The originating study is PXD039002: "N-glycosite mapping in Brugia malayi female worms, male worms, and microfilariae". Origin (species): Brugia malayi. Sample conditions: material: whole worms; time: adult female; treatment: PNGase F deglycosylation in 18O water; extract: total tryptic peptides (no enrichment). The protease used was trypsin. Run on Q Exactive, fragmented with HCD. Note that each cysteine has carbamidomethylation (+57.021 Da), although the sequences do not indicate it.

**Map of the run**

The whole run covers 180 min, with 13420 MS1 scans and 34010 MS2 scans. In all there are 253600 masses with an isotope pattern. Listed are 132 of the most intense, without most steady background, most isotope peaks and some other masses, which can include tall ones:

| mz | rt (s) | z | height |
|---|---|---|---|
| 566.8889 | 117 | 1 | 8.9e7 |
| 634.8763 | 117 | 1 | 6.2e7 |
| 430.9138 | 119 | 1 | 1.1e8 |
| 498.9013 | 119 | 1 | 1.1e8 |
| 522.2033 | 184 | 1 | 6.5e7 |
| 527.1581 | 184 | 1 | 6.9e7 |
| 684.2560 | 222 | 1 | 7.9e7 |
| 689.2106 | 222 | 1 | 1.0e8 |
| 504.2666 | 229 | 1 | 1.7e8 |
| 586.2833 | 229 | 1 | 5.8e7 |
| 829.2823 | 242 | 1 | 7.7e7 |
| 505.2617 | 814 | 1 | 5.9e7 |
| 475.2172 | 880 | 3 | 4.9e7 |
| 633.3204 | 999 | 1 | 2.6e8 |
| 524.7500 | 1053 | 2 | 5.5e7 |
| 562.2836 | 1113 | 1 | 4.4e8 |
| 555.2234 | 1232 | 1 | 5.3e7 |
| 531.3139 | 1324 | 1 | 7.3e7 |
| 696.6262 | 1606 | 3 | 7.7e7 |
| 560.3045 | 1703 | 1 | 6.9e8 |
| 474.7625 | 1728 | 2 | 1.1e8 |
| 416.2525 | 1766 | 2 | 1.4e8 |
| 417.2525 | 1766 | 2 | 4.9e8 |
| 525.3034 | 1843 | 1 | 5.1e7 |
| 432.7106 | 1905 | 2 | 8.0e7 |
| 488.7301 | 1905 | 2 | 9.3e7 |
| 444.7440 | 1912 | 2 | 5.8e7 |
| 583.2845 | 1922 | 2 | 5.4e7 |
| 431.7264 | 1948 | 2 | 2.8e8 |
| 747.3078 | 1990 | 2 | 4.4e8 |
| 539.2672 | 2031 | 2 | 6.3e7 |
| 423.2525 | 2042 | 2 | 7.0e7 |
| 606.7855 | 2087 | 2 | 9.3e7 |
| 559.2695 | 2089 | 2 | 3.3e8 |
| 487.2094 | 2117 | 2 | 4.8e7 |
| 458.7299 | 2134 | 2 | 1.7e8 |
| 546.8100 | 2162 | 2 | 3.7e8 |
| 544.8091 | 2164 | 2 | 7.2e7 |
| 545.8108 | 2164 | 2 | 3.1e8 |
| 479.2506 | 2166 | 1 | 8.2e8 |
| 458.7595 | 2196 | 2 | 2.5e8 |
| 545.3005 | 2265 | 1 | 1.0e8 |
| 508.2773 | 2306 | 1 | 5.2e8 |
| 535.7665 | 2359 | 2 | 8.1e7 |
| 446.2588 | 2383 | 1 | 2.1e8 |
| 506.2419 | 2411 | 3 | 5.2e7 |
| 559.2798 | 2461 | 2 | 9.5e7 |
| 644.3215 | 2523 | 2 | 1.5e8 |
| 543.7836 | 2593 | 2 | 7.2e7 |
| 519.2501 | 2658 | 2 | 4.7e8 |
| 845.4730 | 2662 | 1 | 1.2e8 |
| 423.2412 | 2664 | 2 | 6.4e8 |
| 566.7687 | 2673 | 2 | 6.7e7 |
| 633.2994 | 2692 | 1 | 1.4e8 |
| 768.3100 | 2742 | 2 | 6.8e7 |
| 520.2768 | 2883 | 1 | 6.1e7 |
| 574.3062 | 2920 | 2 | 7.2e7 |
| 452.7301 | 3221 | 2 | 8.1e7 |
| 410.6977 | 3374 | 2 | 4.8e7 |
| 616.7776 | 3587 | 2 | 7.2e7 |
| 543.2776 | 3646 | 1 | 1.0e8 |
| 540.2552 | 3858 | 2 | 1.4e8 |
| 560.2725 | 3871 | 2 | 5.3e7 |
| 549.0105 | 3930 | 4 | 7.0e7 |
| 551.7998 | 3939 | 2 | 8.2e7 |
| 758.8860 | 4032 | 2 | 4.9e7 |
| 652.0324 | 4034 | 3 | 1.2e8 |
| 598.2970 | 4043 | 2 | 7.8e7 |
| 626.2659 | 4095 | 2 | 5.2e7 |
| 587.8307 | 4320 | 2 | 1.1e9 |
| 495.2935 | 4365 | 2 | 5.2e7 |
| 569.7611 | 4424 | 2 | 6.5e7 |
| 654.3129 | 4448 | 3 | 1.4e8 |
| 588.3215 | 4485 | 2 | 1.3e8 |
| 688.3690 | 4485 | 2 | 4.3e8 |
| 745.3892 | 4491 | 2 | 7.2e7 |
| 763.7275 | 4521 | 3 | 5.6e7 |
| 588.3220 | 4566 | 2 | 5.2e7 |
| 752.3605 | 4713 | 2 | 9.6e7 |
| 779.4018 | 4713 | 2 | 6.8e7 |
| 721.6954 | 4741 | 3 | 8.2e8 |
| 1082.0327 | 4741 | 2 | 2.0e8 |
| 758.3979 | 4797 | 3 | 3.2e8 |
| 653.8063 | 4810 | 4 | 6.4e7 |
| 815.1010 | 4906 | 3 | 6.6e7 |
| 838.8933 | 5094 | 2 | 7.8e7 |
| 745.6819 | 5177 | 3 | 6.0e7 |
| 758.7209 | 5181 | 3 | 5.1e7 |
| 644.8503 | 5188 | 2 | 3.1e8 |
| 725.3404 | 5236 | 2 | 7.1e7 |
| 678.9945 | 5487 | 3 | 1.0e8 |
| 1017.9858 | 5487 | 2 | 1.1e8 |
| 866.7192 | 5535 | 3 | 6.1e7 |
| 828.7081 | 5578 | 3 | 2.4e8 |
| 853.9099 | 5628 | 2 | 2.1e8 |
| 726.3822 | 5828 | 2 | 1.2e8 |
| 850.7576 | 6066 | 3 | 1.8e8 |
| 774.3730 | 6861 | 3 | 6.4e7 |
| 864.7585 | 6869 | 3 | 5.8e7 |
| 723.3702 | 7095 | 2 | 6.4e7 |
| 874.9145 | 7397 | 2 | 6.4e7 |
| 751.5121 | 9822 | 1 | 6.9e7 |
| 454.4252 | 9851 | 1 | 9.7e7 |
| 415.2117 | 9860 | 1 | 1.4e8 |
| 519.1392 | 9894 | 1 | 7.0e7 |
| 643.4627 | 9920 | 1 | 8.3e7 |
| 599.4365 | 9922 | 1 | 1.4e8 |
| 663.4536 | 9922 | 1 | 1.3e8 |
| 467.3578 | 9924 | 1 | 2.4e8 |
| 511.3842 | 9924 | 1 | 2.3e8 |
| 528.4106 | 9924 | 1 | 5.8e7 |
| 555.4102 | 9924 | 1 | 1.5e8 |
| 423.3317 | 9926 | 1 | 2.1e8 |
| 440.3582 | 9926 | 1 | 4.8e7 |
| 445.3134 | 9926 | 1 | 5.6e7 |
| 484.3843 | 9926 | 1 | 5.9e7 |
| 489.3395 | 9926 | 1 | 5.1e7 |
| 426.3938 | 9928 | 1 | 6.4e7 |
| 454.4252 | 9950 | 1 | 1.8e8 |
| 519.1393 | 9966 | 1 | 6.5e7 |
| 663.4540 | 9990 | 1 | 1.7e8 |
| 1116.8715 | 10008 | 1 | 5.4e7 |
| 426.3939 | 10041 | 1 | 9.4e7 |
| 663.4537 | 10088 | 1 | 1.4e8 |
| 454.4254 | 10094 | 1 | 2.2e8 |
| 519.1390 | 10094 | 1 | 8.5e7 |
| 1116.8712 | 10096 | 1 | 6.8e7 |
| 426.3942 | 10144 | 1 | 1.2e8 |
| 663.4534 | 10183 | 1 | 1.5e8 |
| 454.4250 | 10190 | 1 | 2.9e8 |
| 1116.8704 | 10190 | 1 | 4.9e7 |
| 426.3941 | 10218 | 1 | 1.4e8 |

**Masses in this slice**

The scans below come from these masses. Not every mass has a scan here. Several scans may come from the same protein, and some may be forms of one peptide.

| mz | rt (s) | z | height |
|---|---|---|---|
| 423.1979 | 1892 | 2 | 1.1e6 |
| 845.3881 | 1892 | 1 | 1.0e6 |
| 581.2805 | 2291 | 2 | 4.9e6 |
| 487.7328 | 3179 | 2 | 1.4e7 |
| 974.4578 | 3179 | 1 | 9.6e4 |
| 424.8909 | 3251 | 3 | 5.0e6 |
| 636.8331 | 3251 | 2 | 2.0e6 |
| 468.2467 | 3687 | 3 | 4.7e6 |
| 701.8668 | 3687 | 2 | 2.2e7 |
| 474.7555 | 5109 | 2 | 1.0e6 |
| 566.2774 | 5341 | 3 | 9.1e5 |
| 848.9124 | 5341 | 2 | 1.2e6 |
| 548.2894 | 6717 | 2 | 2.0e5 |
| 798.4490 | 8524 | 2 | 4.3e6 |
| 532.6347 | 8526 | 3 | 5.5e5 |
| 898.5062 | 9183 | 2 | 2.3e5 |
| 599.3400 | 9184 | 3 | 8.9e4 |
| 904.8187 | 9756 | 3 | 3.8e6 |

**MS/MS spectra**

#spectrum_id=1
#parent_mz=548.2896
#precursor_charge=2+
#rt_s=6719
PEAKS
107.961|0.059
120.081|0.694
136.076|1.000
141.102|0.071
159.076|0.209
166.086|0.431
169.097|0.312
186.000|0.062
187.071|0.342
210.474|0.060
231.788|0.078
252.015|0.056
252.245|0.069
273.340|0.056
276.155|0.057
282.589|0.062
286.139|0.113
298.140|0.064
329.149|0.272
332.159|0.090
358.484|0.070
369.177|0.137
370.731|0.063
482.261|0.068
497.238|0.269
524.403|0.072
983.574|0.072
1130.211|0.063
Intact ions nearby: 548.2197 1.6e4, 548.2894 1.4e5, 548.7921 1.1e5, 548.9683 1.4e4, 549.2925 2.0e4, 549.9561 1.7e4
Possible sequences:
1) DAVITVPAYF	99%
Source protein: Heat shock 70 kDa protein (HSP70, P27541)
Explained peaks: Imm-F at 120.08; Imm-Y at 136.08; int. PA-CO at 141.10; a2+ at 159.08; y1+ at 166.09; int. PA at 169.10; b2+ at 187.07; b3+ at 286.14; y2+ at 329.15; int. PAY at 332.16; b5-H2O+ at 482.26; y4+ at 497.24

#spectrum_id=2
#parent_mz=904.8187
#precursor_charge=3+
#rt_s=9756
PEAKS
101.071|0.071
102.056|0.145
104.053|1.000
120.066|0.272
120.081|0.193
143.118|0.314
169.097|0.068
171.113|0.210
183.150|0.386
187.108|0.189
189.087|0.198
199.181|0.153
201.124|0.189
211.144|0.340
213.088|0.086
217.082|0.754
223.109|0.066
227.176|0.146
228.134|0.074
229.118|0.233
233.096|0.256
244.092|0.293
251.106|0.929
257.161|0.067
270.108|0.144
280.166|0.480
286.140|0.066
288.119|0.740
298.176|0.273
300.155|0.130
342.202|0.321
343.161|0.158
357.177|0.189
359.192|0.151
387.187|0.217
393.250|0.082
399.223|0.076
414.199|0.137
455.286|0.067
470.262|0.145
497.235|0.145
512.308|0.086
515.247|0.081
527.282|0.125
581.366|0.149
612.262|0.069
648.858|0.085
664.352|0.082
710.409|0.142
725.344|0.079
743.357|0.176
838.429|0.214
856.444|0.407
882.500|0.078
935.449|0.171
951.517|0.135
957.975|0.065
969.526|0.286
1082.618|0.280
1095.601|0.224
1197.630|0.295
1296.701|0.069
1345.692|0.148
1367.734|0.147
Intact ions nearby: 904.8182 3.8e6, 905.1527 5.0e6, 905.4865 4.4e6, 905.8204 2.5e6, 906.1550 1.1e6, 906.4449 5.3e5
Possible sequences:
1) SEAVQDLLLLDVAPLSLGIETAGGVMT	99%
Source protein: Heat shock 70 kDa protein (HSP70, P27541)
Explained peaks: Imm-Q at 101.07; y1-H2O+ at 102.06; Imm-M at 104.05; y1+ at 120.07; int. AV-CO at 143.12; int. AP at 169.10; int. AV at 171.11; int. PL-CO at 183.15; a2+ at 189.09; int. LL-CO at 199.18; int. LS at 201.12; int. PL at 211.14; b2+ at 217.08; int. LL at 227.18; int. VQ at 228.13; int. DL at 229.12; y2-H2O+ at 233.10; int. QD at 244.09; y2+ at 251.11; b3-H2O+ at 270.11; int. PLS-H2O at 280.17; int. DVA at 286.14; b3+ at 288.12; int. PLS at 298.18; int. EAV at 300.16; int. DLL at 342.20; int. VQD at 343.16; int. QDL at 357.18; a4+ at 359.19; b4+ at 387.19; int. LDVA at 399.22; int. AVQD at 414.20; int. DLLL at 455.29; int. QDLL at 470.26; b5-H2O+ at 497.24; b5+ at 515.25; int. PLSLGI at 581.37; b6-H2O+ at 612.26; b7-H2O+ at 725.34; b7+ at 743.36; b8-H2O+ at 838.43; b8+ at 856.44; y10+ at 935.45; b9-H2O+ at 951.52; b9+ at 969.53; b10+ at 1082.62; b11+ at 1197.63; b12+ at 1296.70; y14+ at 1345.69; b13+ at 1367.73

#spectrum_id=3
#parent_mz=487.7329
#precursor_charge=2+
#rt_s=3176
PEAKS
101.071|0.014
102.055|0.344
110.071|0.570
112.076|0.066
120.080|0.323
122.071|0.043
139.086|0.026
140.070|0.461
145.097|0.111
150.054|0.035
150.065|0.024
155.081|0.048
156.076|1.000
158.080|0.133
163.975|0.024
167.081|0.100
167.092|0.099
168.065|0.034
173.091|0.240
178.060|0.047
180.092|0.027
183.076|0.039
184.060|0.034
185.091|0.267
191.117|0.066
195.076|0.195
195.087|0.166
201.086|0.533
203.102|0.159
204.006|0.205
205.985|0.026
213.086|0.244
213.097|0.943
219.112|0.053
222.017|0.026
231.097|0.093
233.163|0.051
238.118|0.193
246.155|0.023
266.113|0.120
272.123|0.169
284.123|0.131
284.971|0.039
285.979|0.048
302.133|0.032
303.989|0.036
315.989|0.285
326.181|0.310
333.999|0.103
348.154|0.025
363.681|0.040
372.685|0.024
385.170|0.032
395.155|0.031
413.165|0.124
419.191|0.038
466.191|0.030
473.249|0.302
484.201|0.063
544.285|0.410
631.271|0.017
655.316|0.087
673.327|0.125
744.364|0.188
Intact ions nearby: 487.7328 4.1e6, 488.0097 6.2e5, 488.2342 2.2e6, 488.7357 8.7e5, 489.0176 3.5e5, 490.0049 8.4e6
Possible sequences:
1) ETAEAFLGH	99%
Source protein: Heat shock 70 kDa protein (HSP70, P27541)
Explained peaks: a1+ at 102.06; Imm-H at 110.07; Imm-F at 120.08; int. TA-CO at 145.10; int. TA-H2O at 155.08; y1+ at 156.08; int. TA at 173.09; int. AE-H2O at 183.08; int. AF-CO at 191.12; y2-H2O+ at 195.09; int. AE at 201.09; a2+ at 203.10; b2-H2O+ at 213.09; y2+ at 213.10; int. AF at 219.11; b2+ at 231.10; int. AEA at 272.12; b3-H2O+ at 284.12; b3+ at 302.13; y3+ at 326.18; int. EAF at 348.15; y7-H2O++ at 363.68; y7++ at 372.69; b4-H2O+ at 413.17; int. AEAF at 419.19; y4+ at 473.25; b5-H2O+ at 484.20; y5+ at 544.29; b6-H2O+ at 631.27; y6-H2O+ at 655.32; y6+ at 673.33; y7+ at 744.36

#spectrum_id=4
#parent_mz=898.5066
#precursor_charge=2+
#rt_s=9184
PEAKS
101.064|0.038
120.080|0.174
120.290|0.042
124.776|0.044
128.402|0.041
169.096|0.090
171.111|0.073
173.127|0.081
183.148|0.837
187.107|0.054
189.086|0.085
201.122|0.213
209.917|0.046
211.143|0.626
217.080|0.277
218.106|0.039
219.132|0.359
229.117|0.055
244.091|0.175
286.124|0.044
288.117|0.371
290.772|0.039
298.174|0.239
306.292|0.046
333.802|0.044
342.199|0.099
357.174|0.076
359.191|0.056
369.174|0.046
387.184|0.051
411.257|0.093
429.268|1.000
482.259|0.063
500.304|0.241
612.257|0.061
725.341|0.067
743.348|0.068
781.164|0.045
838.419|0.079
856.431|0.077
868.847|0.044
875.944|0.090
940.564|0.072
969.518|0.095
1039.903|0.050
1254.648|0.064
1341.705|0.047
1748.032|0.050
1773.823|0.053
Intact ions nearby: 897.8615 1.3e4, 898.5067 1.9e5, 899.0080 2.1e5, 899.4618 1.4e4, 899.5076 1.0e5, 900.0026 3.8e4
Against scan 2, this peptide measures about 916.44 Da lighter. The peaks in common include scan 2's b2+, b3+, b4+, b7+, b8+ and b9+.
Possible sequences:
1) SEAVQDLLLLDVAPLSL	99%
Source protein: Heat shock 70 kDa protein (HSP70, P27541)
Explained peaks: int. AP at 169.10; int. AV at 171.11; int. PL-CO at 183.15; a2+ at 189.09; y2-H2O+ at 201.12; int. PL at 211.14; b2+ at 217.08; y2+ at 219.13; int. DL at 229.12; int. QD at 244.09; b3+ at 288.12; int. PLS at 298.17; int. DLL at 342.20; int. QDL at 357.17; a4+ at 359.19; b4-H2O+ at 369.17; b4+ at 387.18; y4-H2O+ at 411.26; y4+ at 429.27; y5+ at 500.30; b6-H2O+ at 612.26; b7-H2O+ at 725.34; b7+ at 743.35; b8-H2O+ at 838.42; b8+ at 856.43; y9+ at 940.56; b9+ at 969.52

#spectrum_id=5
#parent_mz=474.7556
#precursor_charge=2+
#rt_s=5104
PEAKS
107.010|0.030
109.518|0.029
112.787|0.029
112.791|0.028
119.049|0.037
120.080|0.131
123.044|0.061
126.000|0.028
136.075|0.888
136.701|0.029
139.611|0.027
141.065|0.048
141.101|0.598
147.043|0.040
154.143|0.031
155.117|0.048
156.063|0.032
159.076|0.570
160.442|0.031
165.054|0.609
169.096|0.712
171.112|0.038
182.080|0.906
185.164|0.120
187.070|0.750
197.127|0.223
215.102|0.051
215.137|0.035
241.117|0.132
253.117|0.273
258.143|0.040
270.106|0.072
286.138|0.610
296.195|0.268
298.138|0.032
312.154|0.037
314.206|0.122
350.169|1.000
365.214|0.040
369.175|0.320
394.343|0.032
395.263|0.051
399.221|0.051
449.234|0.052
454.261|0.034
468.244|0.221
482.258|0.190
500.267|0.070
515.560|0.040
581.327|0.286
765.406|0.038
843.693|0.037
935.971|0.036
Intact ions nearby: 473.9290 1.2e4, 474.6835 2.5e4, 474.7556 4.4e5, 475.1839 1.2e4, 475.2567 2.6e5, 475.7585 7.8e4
Against scan 1, the neutral mass is about 147.07 Da lighter. Recurring here: scan 1's b2+ and b3+. Moved by the same mass: scan 1's y2+ to 182.08 (y1+ here), y4+ to 350.17 (y3+ here).
Possible sequences:
1) DAVITVPAY	99%
Source protein: Heat shock 70 kDa protein (HSP70, P27541)
Explained peaks: Imm-Y at 136.08; int. PA-CO at 141.10; a2+ at 159.08; int. PA at 169.10; int. AV at 171.11; y1+ at 182.08; b2+ at 187.07; int. VP at 197.13; int. IT at 215.14; y2+ at 253.12; a3+ at 258.14; b3+ at 286.14; int. VIT-H2O at 296.20; int. VIT at 314.21; y3+ at 350.17; b4+ at 399.22; y4+ at 449.23; b5-H2O+ at 482.26; b5+ at 500.27; b6-H2O+ at 581.33

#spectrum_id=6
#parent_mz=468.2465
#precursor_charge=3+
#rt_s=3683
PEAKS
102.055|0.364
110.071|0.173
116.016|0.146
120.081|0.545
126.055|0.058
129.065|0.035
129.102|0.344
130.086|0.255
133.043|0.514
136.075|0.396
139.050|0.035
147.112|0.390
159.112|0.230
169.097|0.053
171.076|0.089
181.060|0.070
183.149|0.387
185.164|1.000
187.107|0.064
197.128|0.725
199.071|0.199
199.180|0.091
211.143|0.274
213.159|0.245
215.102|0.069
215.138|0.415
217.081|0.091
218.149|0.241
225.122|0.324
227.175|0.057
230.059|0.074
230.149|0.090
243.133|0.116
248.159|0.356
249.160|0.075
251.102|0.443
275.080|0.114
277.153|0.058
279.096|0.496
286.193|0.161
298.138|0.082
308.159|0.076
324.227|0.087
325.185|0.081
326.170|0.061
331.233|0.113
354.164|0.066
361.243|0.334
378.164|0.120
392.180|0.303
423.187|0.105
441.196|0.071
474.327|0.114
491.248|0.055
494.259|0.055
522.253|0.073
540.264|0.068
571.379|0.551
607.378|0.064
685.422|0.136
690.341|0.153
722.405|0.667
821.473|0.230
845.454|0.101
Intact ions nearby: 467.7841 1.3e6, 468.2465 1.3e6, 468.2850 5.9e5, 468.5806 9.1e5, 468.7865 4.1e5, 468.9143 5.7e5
Possible sequences:
1) ELESVCNPIITK	99%
Source protein: Heat shock 70 kDa protein (HSP70, P27541)
Explained peaks: a1+ at 102.06; y1-H2O+ at 129.10; y1-NH3+ at 130.09; Imm-C(cam) at 133.04; y1+ at 147.11; a2+ at 215.14; b2-H2O+ at 225.12; y2-H2O+ at 230.15; b2+ at 243.13; y2+ at 248.16; y5++ at 286.19; int. PII at 324.23; int. NPI at 325.19; b3-H2O+ at 354.16; y3+ at 361.24; b4-H2O+ at 441.20; y4+ at 474.33; b5-H2O+ at 540.26; y5+ at 571.38; y6+ at 685.42; y7+ at 845.45
Probable co-eluting peptide: IVDYLIAK/2 at m/z 467.78, with b2+ at 213.16; y2+ at 218.15; y3+ at 331.23; b4+ at 491.25; y5+ at 607.38; y6+ at 722.41; y7+ at 821.47

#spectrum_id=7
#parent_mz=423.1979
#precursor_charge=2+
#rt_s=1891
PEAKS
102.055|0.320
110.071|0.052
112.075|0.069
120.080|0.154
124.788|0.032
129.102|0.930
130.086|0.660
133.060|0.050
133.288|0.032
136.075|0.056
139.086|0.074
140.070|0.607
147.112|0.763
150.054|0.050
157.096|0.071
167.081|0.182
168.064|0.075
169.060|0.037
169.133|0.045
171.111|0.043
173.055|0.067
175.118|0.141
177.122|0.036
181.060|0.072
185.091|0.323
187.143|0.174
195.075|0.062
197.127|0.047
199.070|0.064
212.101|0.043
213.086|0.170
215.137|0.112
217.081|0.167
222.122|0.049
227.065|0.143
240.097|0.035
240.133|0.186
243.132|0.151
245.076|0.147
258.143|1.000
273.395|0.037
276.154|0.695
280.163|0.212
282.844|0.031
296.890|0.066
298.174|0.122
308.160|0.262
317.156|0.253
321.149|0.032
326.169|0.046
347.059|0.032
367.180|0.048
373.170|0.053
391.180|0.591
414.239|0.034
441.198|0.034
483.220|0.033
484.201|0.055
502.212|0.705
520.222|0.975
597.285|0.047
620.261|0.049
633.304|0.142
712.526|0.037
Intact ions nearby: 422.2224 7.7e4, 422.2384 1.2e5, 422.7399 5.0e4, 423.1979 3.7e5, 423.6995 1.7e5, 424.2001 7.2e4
Possible sequences:
1) [Gln->pyro-Glu]-QTIEDEK	98%
Source protein: Heat shock 70 kDa protein (HSP70, P27541)
Explained peaks: Imm-E at 102.06; y1-H2O+ at 129.10; y1-NH3+ at 130.09; y1+ at 147.11; a2+ at 185.09; int. TI-CO at 187.14; b2-H2O+ at 195.08; int. TI-H2O at 197.13; b2+ at 213.09; int. TI at 215.14; int. ED-CO at 217.08; int. ED-H2O at 227.07; int. IE at 243.13; int. ED at 245.08; y2-H2O+ at 258.14; y2+ at 276.15; a3+ at 298.17; b3-H2O+ at 308.16; y5++ at 317.16; b3+ at 326.17; y3-H2O+ at 373.17; y3+ at 391.18; y4-H2O+ at 502.21; y4+ at 520.22; y5+ at 633.30

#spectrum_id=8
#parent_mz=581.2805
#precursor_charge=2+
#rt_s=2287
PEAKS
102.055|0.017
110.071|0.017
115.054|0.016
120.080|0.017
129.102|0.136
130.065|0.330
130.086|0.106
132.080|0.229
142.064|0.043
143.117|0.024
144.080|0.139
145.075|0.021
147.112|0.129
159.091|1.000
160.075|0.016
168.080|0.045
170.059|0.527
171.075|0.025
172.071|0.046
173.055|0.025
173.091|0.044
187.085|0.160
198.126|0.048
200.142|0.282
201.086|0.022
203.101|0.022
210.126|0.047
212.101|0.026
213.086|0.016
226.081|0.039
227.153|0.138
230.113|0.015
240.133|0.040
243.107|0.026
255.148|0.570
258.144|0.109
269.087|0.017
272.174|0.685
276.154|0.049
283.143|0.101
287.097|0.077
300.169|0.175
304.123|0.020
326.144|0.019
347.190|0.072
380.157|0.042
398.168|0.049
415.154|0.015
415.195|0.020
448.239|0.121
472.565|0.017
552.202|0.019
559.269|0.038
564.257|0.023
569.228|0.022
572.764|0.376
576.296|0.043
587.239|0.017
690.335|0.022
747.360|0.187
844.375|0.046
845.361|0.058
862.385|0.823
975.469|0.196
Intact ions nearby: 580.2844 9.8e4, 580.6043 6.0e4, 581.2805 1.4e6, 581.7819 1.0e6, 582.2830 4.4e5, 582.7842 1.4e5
Possible sequences:
1) WLDGNQTAEK	99%
Source protein: Heat shock 70 kDa protein (HSP70, P27541)
Explained peaks: Imm-E at 102.06; y1-H2O+ at 129.10; y1-NH3+ at 130.09; y1+ at 147.11; Imm-W at 159.09; int. GN at 172.07; int. DG at 173.06; int. TA at 173.09; int. AE at 201.09; int. QT-H2O at 212.10; int. QT at 230.11; int. NQ at 243.11; y2-H2O+ at 258.14; a2+ at 272.17; y2+ at 276.15; int. DGN at 287.10; b2+ at 300.17; y3+ at 347.19; int. DGNQ at 415.15; b3+ at 415.20; y4+ at 448.24; y5-NH3+ at 559.27; b5-NH3+ at 569.23; parent-NH3++ at 572.76; y5+ at 576.30; y6+ at 690.34; y7+ at 747.36; y8-H2O+ at 844.38; y8-NH3+ at 845.36; y8+ at 862.39; y9+ at 975.47

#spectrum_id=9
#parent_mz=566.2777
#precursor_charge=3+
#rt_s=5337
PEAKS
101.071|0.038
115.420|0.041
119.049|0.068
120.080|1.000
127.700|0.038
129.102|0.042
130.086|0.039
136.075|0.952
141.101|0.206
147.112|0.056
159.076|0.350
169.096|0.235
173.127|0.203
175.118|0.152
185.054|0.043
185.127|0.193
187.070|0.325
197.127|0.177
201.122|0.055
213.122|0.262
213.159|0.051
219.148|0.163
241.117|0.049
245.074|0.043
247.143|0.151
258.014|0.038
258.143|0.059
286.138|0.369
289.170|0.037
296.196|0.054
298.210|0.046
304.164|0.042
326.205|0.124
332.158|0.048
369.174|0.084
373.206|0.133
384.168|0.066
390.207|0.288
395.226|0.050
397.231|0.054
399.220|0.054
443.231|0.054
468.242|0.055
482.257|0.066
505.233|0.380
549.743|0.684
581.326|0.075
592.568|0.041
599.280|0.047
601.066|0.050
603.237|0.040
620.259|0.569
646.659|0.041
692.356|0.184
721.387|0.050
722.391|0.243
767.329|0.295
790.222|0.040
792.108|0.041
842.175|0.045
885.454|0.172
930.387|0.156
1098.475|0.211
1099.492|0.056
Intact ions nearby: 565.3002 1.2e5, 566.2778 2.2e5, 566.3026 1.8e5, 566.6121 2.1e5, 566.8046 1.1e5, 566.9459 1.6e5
Compared with scan 1, this peptide measures about 601.25 Da heavier. Recurring here: scan 1's b2+ and b3+. Shifted by that mass: that scan's y1+ to 767.33 (y6+ here), y2+ to 930.39 (y7+ here), y4+ to 1098.48 (y9+ here).
Possible sequences:
1) DAVITVPAYFN[Deamidated]DSQR	99%
Source protein: Heat shock 70 kDa protein (HSP70, P27541)
Explained peaks: Imm-Q at 101.07; Imm-F at 120.08; Imm-Y at 136.08; int. PA-CO at 141.10; a2+ at 159.08; int. PA at 169.10; int. TV-CO at 173.13; y1+ at 175.12; b2+ at 187.07; int. VP at 197.13; int. TV at 201.12; int. VI at 213.16; a3+ at 258.14; b3+ at 286.14; int. PAY at 332.16; y6++ at 384.17; y3+ at 390.21; b4+ at 399.22; b5-H2O+ at 482.26; y4+ at 505.23; y9++ at 549.74; b6-H2O+ at 581.33; y10++ at 599.28; y5-NH3+ at 603.24; y5+ at 620.26; y6+ at 767.33; y7+ at 930.39; y9+ at 1098.48

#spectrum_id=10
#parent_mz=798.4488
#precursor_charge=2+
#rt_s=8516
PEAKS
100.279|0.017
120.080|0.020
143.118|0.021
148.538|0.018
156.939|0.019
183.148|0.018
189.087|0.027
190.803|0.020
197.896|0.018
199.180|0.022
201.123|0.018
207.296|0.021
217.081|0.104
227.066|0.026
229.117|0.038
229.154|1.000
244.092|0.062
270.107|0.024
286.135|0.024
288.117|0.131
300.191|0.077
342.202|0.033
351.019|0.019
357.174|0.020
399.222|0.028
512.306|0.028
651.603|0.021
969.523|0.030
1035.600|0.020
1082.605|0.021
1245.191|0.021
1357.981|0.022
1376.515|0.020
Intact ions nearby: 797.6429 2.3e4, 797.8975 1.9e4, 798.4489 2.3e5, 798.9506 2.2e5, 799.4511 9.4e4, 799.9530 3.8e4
Relative to scan 4, the neutral mass is about 200.12 Da lighter. Shared peaks include scan 4's b2+, b3+ and b9+. Moved by the same mass: scan 4's y4+ to 229.15 (y2+ here), y5+ to 300.19 (y3+ here).
Possible sequences:
1) SEAVQDLLLLDVAPL	85%
2) none of these	15%
Source protein: Heat shock 70 kDa protein (HSP70, P27541)
Explained peaks: a2+ at 189.09; int. DL-CO at 201.12; b2+ at 217.08; int. DL at 229.12; y2+ at 229.15; int. QD at 244.09; b3-H2O+ at 270.11; b3+ at 288.12; y3+ at 300.19; int. DLL at 342.20; int. QDL at 357.17; int. LDVA at 399.22; b9+ at 969.52; b10+ at 1082.61

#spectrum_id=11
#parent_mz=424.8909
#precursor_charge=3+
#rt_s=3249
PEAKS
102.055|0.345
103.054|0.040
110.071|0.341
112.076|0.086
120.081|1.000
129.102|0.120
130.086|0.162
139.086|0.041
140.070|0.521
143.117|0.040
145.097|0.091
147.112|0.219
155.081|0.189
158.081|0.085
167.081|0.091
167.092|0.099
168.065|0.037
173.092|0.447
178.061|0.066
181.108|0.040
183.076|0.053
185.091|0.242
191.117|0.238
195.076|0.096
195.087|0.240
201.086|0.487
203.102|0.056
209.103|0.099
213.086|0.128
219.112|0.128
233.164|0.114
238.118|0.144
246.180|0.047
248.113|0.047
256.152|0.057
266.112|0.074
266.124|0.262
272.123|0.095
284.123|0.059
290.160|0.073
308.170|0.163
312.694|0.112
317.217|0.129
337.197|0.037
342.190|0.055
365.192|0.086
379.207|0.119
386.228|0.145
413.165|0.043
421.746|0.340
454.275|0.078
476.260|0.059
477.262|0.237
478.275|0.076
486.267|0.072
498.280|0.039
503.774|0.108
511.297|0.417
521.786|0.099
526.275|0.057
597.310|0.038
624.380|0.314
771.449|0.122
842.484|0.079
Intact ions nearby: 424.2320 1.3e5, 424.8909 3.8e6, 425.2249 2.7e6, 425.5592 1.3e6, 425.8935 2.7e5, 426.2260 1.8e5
Relative to scan 3, this peptide measures about 298.20 Da heavier. Moved by the same mass: that scan's y1+ to 454.28 (y4+ here), y2+ to 511.30 (y5+ here), y3+ to 624.38 (y6+ here), y4+ to 771.45 (y7+ here), y5+ to 842.48 (y8+ here).
Possible sequences:
1) ETAEAFLGHAVK	99%
Source protein: Heat shock 70 kDa protein (HSP70, P27541)
Explained peaks: a1+ at 102.06; Imm-H at 110.07; Imm-F at 120.08; y1-H2O+ at 129.10; y1-NH3+ at 130.09; int. TA-CO at 145.10; y1+ at 147.11; int. TA-H2O at 155.08; int. GH-CO at 167.09; int. TA at 173.09; int. HA-CO at 181.11; int. AE-H2O at 183.08; int. AF-CO at 191.12; int. GH at 195.09; int. AE at 201.09; a2+ at 203.10; int. HA at 209.10; b2-H2O+ at 213.09; int. AF at 219.11; y2+ at 246.18; y5++ at 256.15; int. GHA at 266.12; int. AEA at 272.12; b3-H2O+ at 284.12; int. LGH at 308.17; y6++ at 312.69; y3+ at 317.22; int. GHAV at 365.19; int. LGHA at 379.21; y7++ at 386.23; b4-H2O+ at 413.17; y8++ at 421.75; y4+ at 454.28; y9-H2O++ at 477.26; y9++ at 486.27; y5+ at 511.30; y10++ at 521.79; y6+ at 624.38; y7+ at 771.45; y8+ at 842.48

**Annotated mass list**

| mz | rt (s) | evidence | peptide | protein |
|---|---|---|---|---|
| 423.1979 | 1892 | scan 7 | [Gln->pyro-Glu]-QTIEDEK | HSP70 |
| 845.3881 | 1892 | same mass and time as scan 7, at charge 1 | [Gln->pyro-Glu]-QTIEDEK | HSP70 |
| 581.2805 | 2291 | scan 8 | WLDGNQTAEK | HSP70 |
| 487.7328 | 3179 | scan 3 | ETAEAFLGH | HSP70 |
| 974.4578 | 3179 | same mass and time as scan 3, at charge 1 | ETAEAFLGH | HSP70 |
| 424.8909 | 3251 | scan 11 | ETAEAFLGHAVK | HSP70 |
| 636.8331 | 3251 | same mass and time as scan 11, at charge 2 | ETAEAFLGHAVK | HSP70 |
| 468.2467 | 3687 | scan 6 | ELESVCNPIITK | HSP70 |
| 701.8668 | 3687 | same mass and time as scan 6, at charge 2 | ELESVCNPIITK | HSP70 |
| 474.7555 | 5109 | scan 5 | DAVITVPAY | HSP70 |
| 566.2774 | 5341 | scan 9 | DAVITVPAYFN[Deamidated]DSQR | HSP70 |
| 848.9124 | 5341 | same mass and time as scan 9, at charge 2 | DAVITVPAYFN[Deamidated]DSQR | HSP70 |
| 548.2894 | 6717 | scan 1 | DAVITVPAYF | HSP70 |
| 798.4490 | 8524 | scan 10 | SEAVQDLLLLDVAPL | HSP70 |
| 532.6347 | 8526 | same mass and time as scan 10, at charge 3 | SEAVQDLLLLDVAPL | HSP70 |
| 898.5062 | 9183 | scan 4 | SEAVQDLLLLDVAPLSL | HSP70 |
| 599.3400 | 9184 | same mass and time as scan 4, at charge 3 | SEAVQDLLLLDVAPLSL | HSP70 |
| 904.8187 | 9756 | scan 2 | SEAVQDLLLLDVAPLSLGIETAGGVMT | HSP70 |

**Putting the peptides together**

- Scans 1, 2, 3, 4, 5, 6, 7, 8, 9, 10 and 11: 11 peptides of Heat shock 70 kDa protein (HSP70, P27541). These scans cover residues 129-155, 384-410, 550-556, 579-588 and 597-608 of its 644 residues.